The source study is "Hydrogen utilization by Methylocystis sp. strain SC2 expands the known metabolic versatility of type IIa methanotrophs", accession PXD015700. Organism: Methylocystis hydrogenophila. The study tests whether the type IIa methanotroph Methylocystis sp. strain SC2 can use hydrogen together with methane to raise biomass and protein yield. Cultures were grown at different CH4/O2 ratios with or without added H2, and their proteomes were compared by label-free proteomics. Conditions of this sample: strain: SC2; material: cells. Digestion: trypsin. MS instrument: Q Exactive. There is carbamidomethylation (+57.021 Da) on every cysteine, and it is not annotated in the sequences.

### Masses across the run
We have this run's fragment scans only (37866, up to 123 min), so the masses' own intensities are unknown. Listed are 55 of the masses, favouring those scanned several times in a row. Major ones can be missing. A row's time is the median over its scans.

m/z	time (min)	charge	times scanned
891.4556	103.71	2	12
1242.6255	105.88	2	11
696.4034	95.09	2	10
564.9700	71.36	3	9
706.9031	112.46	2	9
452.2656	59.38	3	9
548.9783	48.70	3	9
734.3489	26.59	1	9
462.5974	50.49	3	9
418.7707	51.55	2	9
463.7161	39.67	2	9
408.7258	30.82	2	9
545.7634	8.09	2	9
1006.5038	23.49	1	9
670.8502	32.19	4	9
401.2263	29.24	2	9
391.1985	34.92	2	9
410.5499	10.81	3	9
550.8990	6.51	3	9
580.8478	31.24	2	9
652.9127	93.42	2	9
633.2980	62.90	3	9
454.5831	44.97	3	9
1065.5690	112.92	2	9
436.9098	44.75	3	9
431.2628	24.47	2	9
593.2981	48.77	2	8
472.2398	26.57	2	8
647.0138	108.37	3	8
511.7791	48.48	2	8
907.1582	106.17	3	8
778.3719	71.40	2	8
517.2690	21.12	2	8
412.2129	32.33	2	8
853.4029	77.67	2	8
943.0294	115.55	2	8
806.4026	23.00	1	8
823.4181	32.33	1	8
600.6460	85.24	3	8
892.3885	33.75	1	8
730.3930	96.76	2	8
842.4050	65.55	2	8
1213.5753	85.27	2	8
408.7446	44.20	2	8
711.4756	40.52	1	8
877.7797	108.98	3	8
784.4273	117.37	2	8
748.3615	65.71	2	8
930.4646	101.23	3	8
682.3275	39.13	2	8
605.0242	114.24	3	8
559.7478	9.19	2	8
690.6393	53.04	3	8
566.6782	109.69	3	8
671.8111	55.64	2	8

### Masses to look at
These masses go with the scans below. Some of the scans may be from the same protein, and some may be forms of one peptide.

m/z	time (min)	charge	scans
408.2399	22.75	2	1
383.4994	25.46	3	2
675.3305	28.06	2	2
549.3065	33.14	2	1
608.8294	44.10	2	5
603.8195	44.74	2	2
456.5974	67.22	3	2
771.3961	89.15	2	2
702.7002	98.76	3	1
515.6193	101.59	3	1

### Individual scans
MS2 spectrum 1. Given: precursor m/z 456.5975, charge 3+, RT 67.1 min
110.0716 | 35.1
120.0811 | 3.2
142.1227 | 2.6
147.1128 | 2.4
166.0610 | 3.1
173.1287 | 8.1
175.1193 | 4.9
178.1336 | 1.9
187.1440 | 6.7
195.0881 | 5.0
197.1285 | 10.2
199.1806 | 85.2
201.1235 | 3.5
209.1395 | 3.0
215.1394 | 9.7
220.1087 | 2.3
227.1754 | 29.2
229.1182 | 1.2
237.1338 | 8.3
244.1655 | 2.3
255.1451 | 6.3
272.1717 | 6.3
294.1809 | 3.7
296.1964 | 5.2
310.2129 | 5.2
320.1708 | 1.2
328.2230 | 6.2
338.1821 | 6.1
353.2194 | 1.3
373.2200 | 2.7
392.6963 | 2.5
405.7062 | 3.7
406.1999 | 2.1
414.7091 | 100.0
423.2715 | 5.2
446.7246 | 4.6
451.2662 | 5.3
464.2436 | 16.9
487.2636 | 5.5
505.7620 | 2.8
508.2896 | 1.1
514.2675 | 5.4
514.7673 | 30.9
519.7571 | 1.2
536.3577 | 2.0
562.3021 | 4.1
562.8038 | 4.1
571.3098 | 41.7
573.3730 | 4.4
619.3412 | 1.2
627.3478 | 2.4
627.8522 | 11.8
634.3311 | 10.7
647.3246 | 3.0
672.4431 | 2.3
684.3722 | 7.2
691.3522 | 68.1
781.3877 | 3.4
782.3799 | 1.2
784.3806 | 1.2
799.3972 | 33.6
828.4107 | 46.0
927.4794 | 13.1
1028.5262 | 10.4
Fragment annotation: 110.0716 [imm H]; 120.0811 [imm F]; 173.1287 [int(TV-CO)]; 175.1193 [y1]; 187.1440 [int(IT-CO)]; 195.0881 [int(HG)]; 197.1285 [int(IT-H2O)]; 199.1806 [a2]; 201.1235 [int(TV)]; 209.1395 [int(VH-CO)]; 215.1394 [int(IT)]; 227.1754 [b2]; 237.1338 [int(VH)]; 255.1451 [y2-NH3]; 272.1717 [y2]; 310.2129 [int(LIT-H2O)]; 320.1708 [int(TVH-H2O)]; 328.2230 [int(LIT)]; 338.1821 [int(TVH)]; 373.2200 [y3]; 405.7062 [y7-H2O(2+)]; 406.1999 [y7-NH3(2+)]; 414.7091 [y7(2+)]; 451.2662 [int(ITVH)]; 464.2436 [y8(2+)]; 487.2636 [y4]; 505.7620 [y9-H2O(2+)]; 514.7673 [y9(2+)]; 562.3021 [y10-H2O(2+)]; 562.8038 [y10-H2O(2+) iso1]; 571.3098 [y10(2+)]; 619.3412 [y11-NH3(2+)]; 627.8522 [y11(2+)]; 634.3311 [y5]; 691.3522 [y6]; 828.4107 [y7]; 927.4794 [y8]; 1028.5262 [y9]
Shortlist: {"LLITVHGFNTPR": "almost certain, 99%"}
Protein: Alpha/beta hydrolase (F7D13_04595, A0ABX6EF88, Methylocystis rosea)

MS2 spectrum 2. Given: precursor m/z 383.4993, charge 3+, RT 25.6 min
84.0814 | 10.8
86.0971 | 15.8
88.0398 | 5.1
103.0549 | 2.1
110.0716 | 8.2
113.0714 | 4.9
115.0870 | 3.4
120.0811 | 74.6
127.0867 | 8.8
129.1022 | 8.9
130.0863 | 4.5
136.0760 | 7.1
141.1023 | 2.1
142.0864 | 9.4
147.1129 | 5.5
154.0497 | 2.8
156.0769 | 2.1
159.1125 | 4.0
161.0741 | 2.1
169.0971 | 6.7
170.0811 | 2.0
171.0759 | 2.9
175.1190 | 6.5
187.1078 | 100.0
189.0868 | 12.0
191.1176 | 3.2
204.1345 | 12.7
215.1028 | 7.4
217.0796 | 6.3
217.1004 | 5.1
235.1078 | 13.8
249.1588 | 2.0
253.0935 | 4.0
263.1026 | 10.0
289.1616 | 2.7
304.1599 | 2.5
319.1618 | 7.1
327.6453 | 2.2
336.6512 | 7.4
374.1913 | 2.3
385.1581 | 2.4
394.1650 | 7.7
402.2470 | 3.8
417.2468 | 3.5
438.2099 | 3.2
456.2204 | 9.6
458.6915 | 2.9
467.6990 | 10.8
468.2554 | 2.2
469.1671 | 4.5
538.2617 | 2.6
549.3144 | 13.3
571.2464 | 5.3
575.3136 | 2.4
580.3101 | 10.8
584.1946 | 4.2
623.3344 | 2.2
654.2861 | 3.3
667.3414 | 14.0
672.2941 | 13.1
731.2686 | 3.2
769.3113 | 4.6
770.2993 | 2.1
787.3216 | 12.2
Fragment annotation: none made
Shortlist: none found

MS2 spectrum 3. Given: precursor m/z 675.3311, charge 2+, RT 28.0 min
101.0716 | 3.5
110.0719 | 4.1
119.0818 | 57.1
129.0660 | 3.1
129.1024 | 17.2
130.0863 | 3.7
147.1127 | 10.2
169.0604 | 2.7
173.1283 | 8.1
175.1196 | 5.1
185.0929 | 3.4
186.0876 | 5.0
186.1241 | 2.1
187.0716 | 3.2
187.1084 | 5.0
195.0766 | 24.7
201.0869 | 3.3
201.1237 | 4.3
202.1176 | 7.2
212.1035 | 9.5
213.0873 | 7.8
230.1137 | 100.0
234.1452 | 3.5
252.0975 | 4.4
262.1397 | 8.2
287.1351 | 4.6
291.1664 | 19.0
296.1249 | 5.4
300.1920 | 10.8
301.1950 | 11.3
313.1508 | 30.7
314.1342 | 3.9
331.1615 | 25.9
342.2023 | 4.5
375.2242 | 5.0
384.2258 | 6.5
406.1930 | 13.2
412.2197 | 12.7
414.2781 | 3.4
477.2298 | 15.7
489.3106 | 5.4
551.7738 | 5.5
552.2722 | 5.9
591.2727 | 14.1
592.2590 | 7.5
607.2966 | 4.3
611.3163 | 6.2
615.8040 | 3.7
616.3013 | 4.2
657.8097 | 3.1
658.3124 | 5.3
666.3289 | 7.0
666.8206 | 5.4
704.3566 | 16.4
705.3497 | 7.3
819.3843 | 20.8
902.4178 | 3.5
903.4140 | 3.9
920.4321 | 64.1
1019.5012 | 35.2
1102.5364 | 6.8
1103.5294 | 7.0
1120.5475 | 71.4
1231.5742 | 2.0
Fragment annotation: 101.0716 [imm Q]; 129.1024 [y1-H2O]; 130.0863 [y1-NH3]; 147.1127 [y1]; 173.1283 [int(TV-CO)]; 186.0876 [int(NA)]; 187.0716 [int(AD)]; 201.1237 [int(TV)]; 202.1176 [a2]; 212.1035 [b2-H2O]; 213.0873 [b2-NH3]; 230.1137 [b2]; 234.1452 [y2]; 287.1351 [y6-H2O(2+)]; 291.1664 [y3]; 313.1508 [b3-H2O]; 314.1342 [b3-NH3]; 331.1615 [b3]; 406.1930 [y4]; 412.2197 [b4-H2O]; 477.2298 [y5]; 551.7738 [y11-H2O(2+)]; 552.2722 [y11-H2O(2+) iso1]; 591.2727 [y6]; 615.8040 [y12-H2O(2+)]; 616.3013 [y12-H2O(2+) iso1]; 666.3289 [precursor-H2O(2+)]; 666.8206 [precursor-NH3(2+)]; 704.3566 [y7]; 819.3843 [y8]; 902.4178 [y9-H2O]; 903.4140 [y9-NH3]; 920.4321 [y9]; 1019.5012 [y10]; 1102.5364 [y11-H2O]; 1103.5294 [y11-NH3]; 1120.5475 [y11]; 1231.5742 [y12-NH3]
Shortlist: {"TQTVTN[+0.9840]LNADGSK": "highly likely, 95%", "TQTVTNLN[+0.9840]ADGSK": "less likely, 5%"}
Localization is not certain.
Protein: DUF4214 domain-containing protein (EHO51_00090, A0A3G8M069, Methylocystis rosea)

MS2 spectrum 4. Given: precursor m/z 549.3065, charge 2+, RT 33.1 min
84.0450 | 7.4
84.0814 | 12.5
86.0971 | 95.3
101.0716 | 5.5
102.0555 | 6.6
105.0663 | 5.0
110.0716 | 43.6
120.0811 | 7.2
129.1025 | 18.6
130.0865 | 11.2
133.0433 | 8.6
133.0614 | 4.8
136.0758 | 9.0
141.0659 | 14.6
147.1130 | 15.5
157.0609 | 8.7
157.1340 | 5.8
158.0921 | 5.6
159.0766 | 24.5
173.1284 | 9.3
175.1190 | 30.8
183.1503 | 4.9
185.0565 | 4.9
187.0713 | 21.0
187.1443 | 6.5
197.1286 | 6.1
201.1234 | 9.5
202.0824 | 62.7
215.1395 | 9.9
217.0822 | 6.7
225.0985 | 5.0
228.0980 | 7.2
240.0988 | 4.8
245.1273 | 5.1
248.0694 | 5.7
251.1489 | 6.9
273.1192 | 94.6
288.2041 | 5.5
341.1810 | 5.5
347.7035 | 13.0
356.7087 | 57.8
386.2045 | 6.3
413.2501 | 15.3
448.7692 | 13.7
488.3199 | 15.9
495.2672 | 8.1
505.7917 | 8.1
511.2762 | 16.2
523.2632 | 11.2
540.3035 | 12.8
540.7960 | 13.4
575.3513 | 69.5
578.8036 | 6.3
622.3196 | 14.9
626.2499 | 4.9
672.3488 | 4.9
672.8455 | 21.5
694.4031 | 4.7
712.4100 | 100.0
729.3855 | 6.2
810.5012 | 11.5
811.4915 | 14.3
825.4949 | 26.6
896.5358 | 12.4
Fragment annotation: 86.0971 [imm L/I]; 110.0716 [imm H]; 158.0921 [y1-NH3]; 173.1284 [int(SL-CO)]; 175.1190 [y1]; 185.0565 [b2-NH3]; 201.1234 [int(SL)]; 202.0824 [b2]; 225.0985 [int(HS)]; 245.1273 [a3]; 251.1489 [int(LH)]; 273.1192 [b3]; 288.2041 [y2]; 347.7035 [y6-H2O(2+)]; 356.7087 [y6(2+)]; 386.2045 [b4]; 413.2501 [y7(2+)]; 448.7692 [y8(2+)]; 488.3199 [y4]; 495.2672 [a5]; 505.7917 [y9(2+)]; 523.2632 [b5]; 540.3035 [precursor-H2O(2+)]; 540.7960 [precursor-NH3(2+)]; 575.3513 [y5]; 694.4031 [y6-H2O]; 712.4100 [y6]; 825.4949 [y7]; 896.5358 [y8]
Shortlist: {"SNALHSSLIR": "almost certain, 99%"}
Protein: Alpha/beta hydrolase (F7D13_04595, A0ABX6EF88, Methylocystis rosea)

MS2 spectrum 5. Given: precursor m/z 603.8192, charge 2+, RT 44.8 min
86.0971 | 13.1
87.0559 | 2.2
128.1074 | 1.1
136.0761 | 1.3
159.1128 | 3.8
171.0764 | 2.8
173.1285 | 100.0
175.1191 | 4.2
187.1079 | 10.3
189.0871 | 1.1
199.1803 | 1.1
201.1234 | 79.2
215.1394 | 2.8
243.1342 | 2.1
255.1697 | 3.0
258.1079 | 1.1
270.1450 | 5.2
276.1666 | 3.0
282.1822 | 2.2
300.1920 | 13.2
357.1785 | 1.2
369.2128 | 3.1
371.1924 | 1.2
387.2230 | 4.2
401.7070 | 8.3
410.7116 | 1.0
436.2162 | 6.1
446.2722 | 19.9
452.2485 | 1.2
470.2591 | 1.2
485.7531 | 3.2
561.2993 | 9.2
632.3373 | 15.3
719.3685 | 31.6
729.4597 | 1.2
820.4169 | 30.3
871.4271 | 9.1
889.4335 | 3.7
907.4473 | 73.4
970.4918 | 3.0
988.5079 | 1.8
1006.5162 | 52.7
Fragment annotation: 86.0971 [imm L/I]; 159.1128 [int(VS-CO)]; 171.0764 [int(ST-H2O)]; 173.1285 [a2]; 175.1191 [y1]; 187.1079 [int(VS)]; 189.0871 [int(ST)]; 201.1234 [b2]; 215.1394 [int(LT)]; 276.1666 [y2]; 282.1822 [b3-H2O]; 300.1920 [b3]; 357.1785 [int(ADGL)]; 369.2128 [b4-H2O]; 387.2230 [b4]; 401.7070 [y8-H2O(2+)]; 410.7116 [y8(2+)]; 446.2722 [y4]; 470.2591 [b5-H2O]; 561.2993 [y5]; 632.3373 [y6]; 719.3685 [y7]; 820.4169 [y8]; 889.4335 [y9-H2O]; 907.4473 [y9]; 988.5079 [y10-H2O]; 1006.5162 [y10]
Shortlist: {"SIVSTSADGLTR": "almost certain, 99%"}
Protein: DUF4214 domain-containing protein (EHO51_00090, A0A3G8M069, Methylocystis rosea)

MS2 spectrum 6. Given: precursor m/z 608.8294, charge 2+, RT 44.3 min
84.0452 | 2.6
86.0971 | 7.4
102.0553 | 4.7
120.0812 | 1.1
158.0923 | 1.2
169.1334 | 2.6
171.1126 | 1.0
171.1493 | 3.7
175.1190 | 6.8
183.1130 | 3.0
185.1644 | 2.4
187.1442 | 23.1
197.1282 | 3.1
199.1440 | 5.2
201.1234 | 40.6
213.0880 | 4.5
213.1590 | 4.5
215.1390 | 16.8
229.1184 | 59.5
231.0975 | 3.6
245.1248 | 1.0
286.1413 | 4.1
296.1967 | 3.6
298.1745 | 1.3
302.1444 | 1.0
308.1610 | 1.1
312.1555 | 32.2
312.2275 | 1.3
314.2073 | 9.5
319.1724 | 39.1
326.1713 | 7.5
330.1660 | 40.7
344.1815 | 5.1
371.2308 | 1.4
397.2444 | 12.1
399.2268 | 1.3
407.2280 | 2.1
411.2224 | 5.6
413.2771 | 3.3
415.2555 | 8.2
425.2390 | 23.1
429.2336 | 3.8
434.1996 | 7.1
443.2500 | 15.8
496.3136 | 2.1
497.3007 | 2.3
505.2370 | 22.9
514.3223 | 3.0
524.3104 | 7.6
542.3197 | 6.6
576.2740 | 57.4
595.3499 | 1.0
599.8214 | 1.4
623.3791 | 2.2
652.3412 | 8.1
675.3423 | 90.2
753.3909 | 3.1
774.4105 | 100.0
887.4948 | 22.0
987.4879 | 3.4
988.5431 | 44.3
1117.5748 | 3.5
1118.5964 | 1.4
Fragment annotation: 84.0452 [imm E-H2O]; 86.0971 [imm L/I]; 102.0553 [imm E]; 158.0923 [y1-NH3]; 171.1126 [int(VA)]; 171.1493 [int(VV-CO)]; 175.1190 [y1]; 185.1644 [int(IV-CO)]; 187.1442 [int(TI-CO)]; 197.1282 [int(TI-H2O)]; 199.1440 [int(VV)]; 201.1234 [a2]; 213.0880 [int(ET-H2O)]; 213.1590 [int(IV)]; 215.1390 [int(TI)]; 229.1184 [b2]; 231.0975 [int(ET)]; 245.1248 [y2-NH3]; 296.1967 [int(TIV-H2O)]; 302.1444 [y3-NH3]; 312.1555 [b3-H2O]; 312.2275 [int(IVV)]; 314.2073 [int(TIV)]; 319.1724 [y3]; 326.1713 [int(ETI-H2O)]; 330.1660 [b3]; 344.1815 [int(ETI)]; 413.2771 [int(TIVV)]; 415.2555 [a4]; 425.2390 [b4-H2O]; 434.1996 [y4]; 443.2500 [b4]; 505.2370 [y5]; 514.3223 [a5]; 524.3104 [b5-H2O]; 542.3197 [b5]; 576.2740 [y6]; 599.8214 [precursor-H2O(2+)]; 623.3791 [b6-H2O]; 675.3423 [y7]; 774.4105 [y8]; 887.4948 [y9]; 988.5431 [y10]; 1117.5748 [y11]
Shortlist: {"VETIVVAADGSR": "almost certain, 99%"}
Protein: DUF4214 domain-containing protein (EHO51_00090, A0A3G8M069, Methylocystis rosea)

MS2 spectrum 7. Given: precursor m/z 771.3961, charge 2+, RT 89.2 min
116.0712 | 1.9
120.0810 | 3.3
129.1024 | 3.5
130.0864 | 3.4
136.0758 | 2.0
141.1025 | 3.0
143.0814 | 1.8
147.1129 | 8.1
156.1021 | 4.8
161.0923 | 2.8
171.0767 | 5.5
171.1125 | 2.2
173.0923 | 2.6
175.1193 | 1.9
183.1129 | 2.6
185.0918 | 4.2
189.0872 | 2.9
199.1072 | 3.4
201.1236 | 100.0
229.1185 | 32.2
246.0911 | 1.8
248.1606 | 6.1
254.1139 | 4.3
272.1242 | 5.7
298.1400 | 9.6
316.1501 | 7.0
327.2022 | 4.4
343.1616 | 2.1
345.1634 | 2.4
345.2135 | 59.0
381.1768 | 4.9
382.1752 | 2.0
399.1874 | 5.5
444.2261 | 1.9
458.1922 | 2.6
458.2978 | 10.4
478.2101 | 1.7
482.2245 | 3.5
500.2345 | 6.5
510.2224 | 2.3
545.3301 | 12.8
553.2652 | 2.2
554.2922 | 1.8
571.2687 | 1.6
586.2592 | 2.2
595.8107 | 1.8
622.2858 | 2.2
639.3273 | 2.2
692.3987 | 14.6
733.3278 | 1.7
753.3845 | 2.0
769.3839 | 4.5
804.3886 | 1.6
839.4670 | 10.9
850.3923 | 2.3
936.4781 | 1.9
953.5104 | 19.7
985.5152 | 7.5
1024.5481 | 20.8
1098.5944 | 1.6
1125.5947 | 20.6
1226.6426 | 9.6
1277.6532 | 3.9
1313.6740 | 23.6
Fragment annotation: 120.0810 [imm F]; 129.1024 [y1-H2O]; 130.0864 [y1-NH3]; 147.1129 [y1]; 161.0923 [int(ST-CO)]; 171.0767 [int(ST-H2O)]; 171.1125 [int(PT-CO)]; 173.0923 [int(TA)]; 189.0872 [int(ST)]; 199.1072 [int(PT)]; 201.1236 [a2]; 229.1185 [b2]; 248.1606 [y2]; 298.1400 [b3-H2O]; 316.1501 [b3]; 327.2022 [y3-H2O]; 345.2135 [y3]; 382.1752 [int(FFS)]; 399.1874 [b4-H2O]; 458.2978 [y4]; 500.2345 [b5-H2O]; 545.3301 [y5]; 554.2922 [y10-H2O(2+)]; 571.2687 [b6-H2O]; 692.3987 [y6]; 839.4670 [y7]; 850.3923 [b8]; 936.4781 [y8-NH3]; 953.5104 [y8]; 1024.5481 [y9]; 1125.5947 [y10]; 1226.6426 [y11]; 1313.6740 [y12]
Shortlist: {"N[+0.9840]ISTTANFFSLPTK": "almost certain, 99%"}
Protein: Alpha/beta hydrolase (F7D13_04595, A0ABX6EF88, Methylocystis rosea)

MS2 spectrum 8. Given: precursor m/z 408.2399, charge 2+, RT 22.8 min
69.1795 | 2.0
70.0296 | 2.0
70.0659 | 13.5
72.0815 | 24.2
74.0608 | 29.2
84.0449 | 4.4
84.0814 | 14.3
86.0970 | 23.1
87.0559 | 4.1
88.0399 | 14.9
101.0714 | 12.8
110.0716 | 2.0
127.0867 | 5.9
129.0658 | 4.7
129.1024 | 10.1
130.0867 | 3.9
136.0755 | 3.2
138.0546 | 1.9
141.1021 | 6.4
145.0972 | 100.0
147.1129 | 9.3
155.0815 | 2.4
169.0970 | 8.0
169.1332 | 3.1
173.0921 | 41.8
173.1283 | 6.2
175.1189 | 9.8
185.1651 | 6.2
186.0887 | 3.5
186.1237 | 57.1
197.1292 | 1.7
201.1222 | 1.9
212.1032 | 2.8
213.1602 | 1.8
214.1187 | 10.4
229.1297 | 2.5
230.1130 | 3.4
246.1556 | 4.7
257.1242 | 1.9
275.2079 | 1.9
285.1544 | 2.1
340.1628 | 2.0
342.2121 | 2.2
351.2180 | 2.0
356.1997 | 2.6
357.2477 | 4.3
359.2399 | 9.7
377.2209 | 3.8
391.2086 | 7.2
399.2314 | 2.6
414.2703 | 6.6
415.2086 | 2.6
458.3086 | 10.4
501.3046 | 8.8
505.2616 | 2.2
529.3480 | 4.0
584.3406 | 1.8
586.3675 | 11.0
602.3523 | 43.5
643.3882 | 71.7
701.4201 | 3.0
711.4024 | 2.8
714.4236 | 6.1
Fragment annotation: 72.0815 [imm V]; 74.0608 [a1]; 86.0970 [imm L/I]; 101.0714 [int(AG-CO)]; 129.0658 [int(AG)]; 145.0972 [a2]; 155.0815 [b2-H2O]; 173.0921 [b2]; 175.1189 [y1]; 185.1651 [int(VL-CO)]; 186.0887 [int(AGG)]; 212.1032 [b3-H2O]; 213.1602 [int(VL)]; 229.1297 [y2-NH3]; 230.1130 [b3]; 246.1556 [y2]; 257.1242 [int(AGGA)]; 285.1544 [int(GGAV)]; 340.1628 [b5-H2O]; 342.2121 [y3-NH3]; 359.2399 [y3]; 399.2314 [precursor-H2O(2+)]; 458.3086 [y4]; 529.3480 [y5]; 586.3675 [y6]; 643.3882 [y7]; 714.4236 [y8]
Shortlist: {"TAGGAVLAR": "almost certain, 99%"}
Protein: DUF4214 domain-containing protein (EHO51_00090, A0A3G8M069, Methylocystis rosea)
Further peaks fit a co-eluting peptide: NVTSGPLK [z=2] - 147.1129 [y1]; 214.1187 [b2]; 357.2477 [y3]; 414.2703 [y4]; 501.3046 [y5]; 602.3523 [y6]; 701.4201 [y7]

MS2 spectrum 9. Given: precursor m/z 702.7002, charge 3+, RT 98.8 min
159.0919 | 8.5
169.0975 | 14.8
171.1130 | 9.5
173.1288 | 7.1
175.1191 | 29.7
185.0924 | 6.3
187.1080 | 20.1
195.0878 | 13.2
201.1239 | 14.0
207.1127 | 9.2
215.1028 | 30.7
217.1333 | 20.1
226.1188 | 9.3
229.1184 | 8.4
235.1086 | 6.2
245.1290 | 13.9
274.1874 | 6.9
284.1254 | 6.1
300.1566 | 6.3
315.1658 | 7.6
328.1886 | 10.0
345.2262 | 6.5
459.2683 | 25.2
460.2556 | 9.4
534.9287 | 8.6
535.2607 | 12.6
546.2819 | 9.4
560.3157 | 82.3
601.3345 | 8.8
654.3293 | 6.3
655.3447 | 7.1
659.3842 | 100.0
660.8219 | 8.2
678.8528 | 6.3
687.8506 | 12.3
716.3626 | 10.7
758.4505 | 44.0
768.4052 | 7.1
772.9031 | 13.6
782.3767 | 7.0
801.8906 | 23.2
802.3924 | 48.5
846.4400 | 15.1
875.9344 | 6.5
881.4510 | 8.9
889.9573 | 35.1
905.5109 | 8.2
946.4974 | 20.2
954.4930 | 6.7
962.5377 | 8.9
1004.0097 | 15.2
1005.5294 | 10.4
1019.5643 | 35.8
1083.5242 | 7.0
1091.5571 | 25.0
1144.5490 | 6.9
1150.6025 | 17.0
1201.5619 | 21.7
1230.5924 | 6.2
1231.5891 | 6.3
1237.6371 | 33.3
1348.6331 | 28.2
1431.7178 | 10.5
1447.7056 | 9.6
Fragment annotation: 171.1130 [int(IG)]; 173.1288 [int(LS-CO)]; 175.1191 [y1]; 187.1080 [a2]; 195.0878 [int(GH)]; 201.1239 [int(LS)]; 207.1127 [int(SF-CO)]; 215.1028 [b2]; 229.1184 [int(DL)]; 235.1086 [int(SF)]; 274.1874 [y2]; 315.1658 [int(VTN)]; 328.1886 [b3]; 345.2262 [y3]; 459.2683 [y4]; 535.2607 [b10-H2O(2+)]; 560.3157 [y5]; 659.3842 [y6]; 678.8528 [y13-H2O(2+)]; 687.8506 [y13(2+)]; 716.3626 [y14(2+)]; 758.4505 [y7]; 772.9031 [y15(2+)]; 846.4400 [y16(2+)]; 889.9573 [y17(2+)]; 946.4974 [y18(2+)]; 962.5377 [y9]; 1004.0097 [y19(2+)]; 1019.5643 [y10]; 1144.5490 [b11]; 1150.6025 [y11]; 1201.5619 [b12]; 1237.6371 [y12]; 1348.6331 [b13]; 1431.7178 [y14]; 1447.7056 [b14]
Shortlist: {"VDLSFIGHSMGGFVVTNAVR": "almost certain, 99%"}
Protein: Alpha/beta hydrolase (F7D13_04595, A0ABX6EF88, Methylocystis rosea)

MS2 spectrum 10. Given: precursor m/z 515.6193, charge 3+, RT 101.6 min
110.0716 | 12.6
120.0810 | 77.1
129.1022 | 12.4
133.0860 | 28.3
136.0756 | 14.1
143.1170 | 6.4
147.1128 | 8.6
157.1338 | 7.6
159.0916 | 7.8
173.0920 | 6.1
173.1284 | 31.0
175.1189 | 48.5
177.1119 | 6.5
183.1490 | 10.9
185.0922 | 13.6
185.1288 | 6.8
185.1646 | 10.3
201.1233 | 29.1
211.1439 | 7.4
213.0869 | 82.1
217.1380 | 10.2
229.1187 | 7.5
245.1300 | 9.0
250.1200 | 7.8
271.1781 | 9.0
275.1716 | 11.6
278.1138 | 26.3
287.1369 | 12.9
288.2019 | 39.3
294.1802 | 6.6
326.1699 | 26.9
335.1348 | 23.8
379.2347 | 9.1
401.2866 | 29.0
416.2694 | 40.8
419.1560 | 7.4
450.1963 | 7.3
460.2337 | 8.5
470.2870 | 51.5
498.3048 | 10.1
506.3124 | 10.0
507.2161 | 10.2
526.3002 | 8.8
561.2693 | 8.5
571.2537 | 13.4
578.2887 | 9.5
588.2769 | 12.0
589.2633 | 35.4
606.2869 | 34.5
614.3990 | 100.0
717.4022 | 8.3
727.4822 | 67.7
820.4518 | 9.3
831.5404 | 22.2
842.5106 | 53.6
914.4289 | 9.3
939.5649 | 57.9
Fragment annotation: 136.0756 [imm Y]; 173.0920 [b2]; 175.1189 [y1]; 185.0922 [int(PD-CO)]; 201.1233 [int(DL-CO)]; 213.0869 [int(PD)]; 229.1187 [int(DL)]; 250.1200 [int(NY-CO)]; 271.1781 [y2-NH3]; 278.1138 [int(NY)]; 287.1369 [b3]; 288.2019 [y2]; 326.1699 [int(PDL)]; 335.1348 [int(NYG)]; 401.2866 [y3]; 450.1963 [b4]; 470.2870 [y8(2+)]; 498.3048 [y4-NH3]; 507.2161 [b5]; 588.2769 [b6-H2O]; 589.2633 [b6-NH3]; 606.2869 [b6]; 614.3990 [y5]; 727.4822 [y6]; 842.5106 [y7]; 914.4289 [b9-NH3]; 939.5649 [y8]
Shortlist: {"ATNYGVPDLVNLIR": "almost certain, 99%"}
Protein: Alpha/beta hydrolase (F7D13_04595, A0ABX6EF88, Methylocystis rosea)

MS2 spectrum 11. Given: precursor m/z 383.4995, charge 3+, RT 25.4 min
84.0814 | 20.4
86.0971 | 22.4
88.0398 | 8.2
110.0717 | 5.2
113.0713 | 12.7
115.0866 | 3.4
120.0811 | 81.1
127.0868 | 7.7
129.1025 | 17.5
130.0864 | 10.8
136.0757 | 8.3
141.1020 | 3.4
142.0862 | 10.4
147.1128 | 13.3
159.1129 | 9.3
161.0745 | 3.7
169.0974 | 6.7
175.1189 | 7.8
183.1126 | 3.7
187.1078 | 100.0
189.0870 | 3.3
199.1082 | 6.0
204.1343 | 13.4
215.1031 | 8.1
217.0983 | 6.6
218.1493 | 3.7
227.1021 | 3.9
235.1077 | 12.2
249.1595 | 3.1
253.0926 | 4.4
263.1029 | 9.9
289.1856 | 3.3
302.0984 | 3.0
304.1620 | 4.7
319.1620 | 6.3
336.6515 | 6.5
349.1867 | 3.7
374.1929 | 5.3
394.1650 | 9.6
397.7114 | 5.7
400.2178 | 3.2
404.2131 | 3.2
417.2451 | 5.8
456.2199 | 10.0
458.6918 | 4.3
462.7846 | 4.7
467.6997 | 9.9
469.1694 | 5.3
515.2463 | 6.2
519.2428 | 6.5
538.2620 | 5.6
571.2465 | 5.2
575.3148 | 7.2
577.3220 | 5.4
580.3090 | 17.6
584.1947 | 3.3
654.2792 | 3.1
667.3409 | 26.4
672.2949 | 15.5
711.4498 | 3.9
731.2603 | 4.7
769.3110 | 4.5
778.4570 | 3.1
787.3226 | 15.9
Fragment annotation: none made
Shortlist: no reliable match

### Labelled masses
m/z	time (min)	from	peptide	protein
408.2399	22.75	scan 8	TAGGAVLAR	DUF4214 domain-containing protein (A0A3G8M069)
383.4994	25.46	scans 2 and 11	no label	-
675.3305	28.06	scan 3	TQTVTN[+0.9840]LNADGSK (site uncertain)	DUF4214 domain-containing protein (A0A3G8M069)
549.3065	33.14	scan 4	SNALHSSLIR	Alpha/beta hydrolase (A0ABX6EF88)
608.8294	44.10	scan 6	VETIVVAADGSR	DUF4214 domain-containing protein (A0A3G8M069)
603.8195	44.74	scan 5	SIVSTSADGLTR	DUF4214 domain-containing protein (A0A3G8M069)
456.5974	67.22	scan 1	LLITVHGFNTPR	Alpha/beta hydrolase (A0ABX6EF88)
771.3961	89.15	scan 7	N[+0.9840]ISTTANFFSLPTK	Alpha/beta hydrolase (A0ABX6EF88)
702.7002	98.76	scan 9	VDLSFIGHSMGGFVVTNAVR	Alpha/beta hydrolase (A0ABX6EF88)
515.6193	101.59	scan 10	ATNYGVPDLVNLIR	Alpha/beta hydrolase (A0ABX6EF88)

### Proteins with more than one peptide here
- Scans 1, 4, 7, 9 and 10: 5 peptides of Alpha/beta hydrolase (F7D13_04595, A0ABX6EF88, Methylocystis rosea). These scans cover residues 68-79, 191-204, 225-244, 305-314 and 331-344 of its 515 residues.
- Scans 3, 5, 6 and 8: 4 peptides of DUF4214 domain-containing protein (EHO51_00090, A0A3G8M069, Methylocystis rosea). These scans cover residues 658-666, 693-704, 873-885 and 943-954 of its 2553 residues.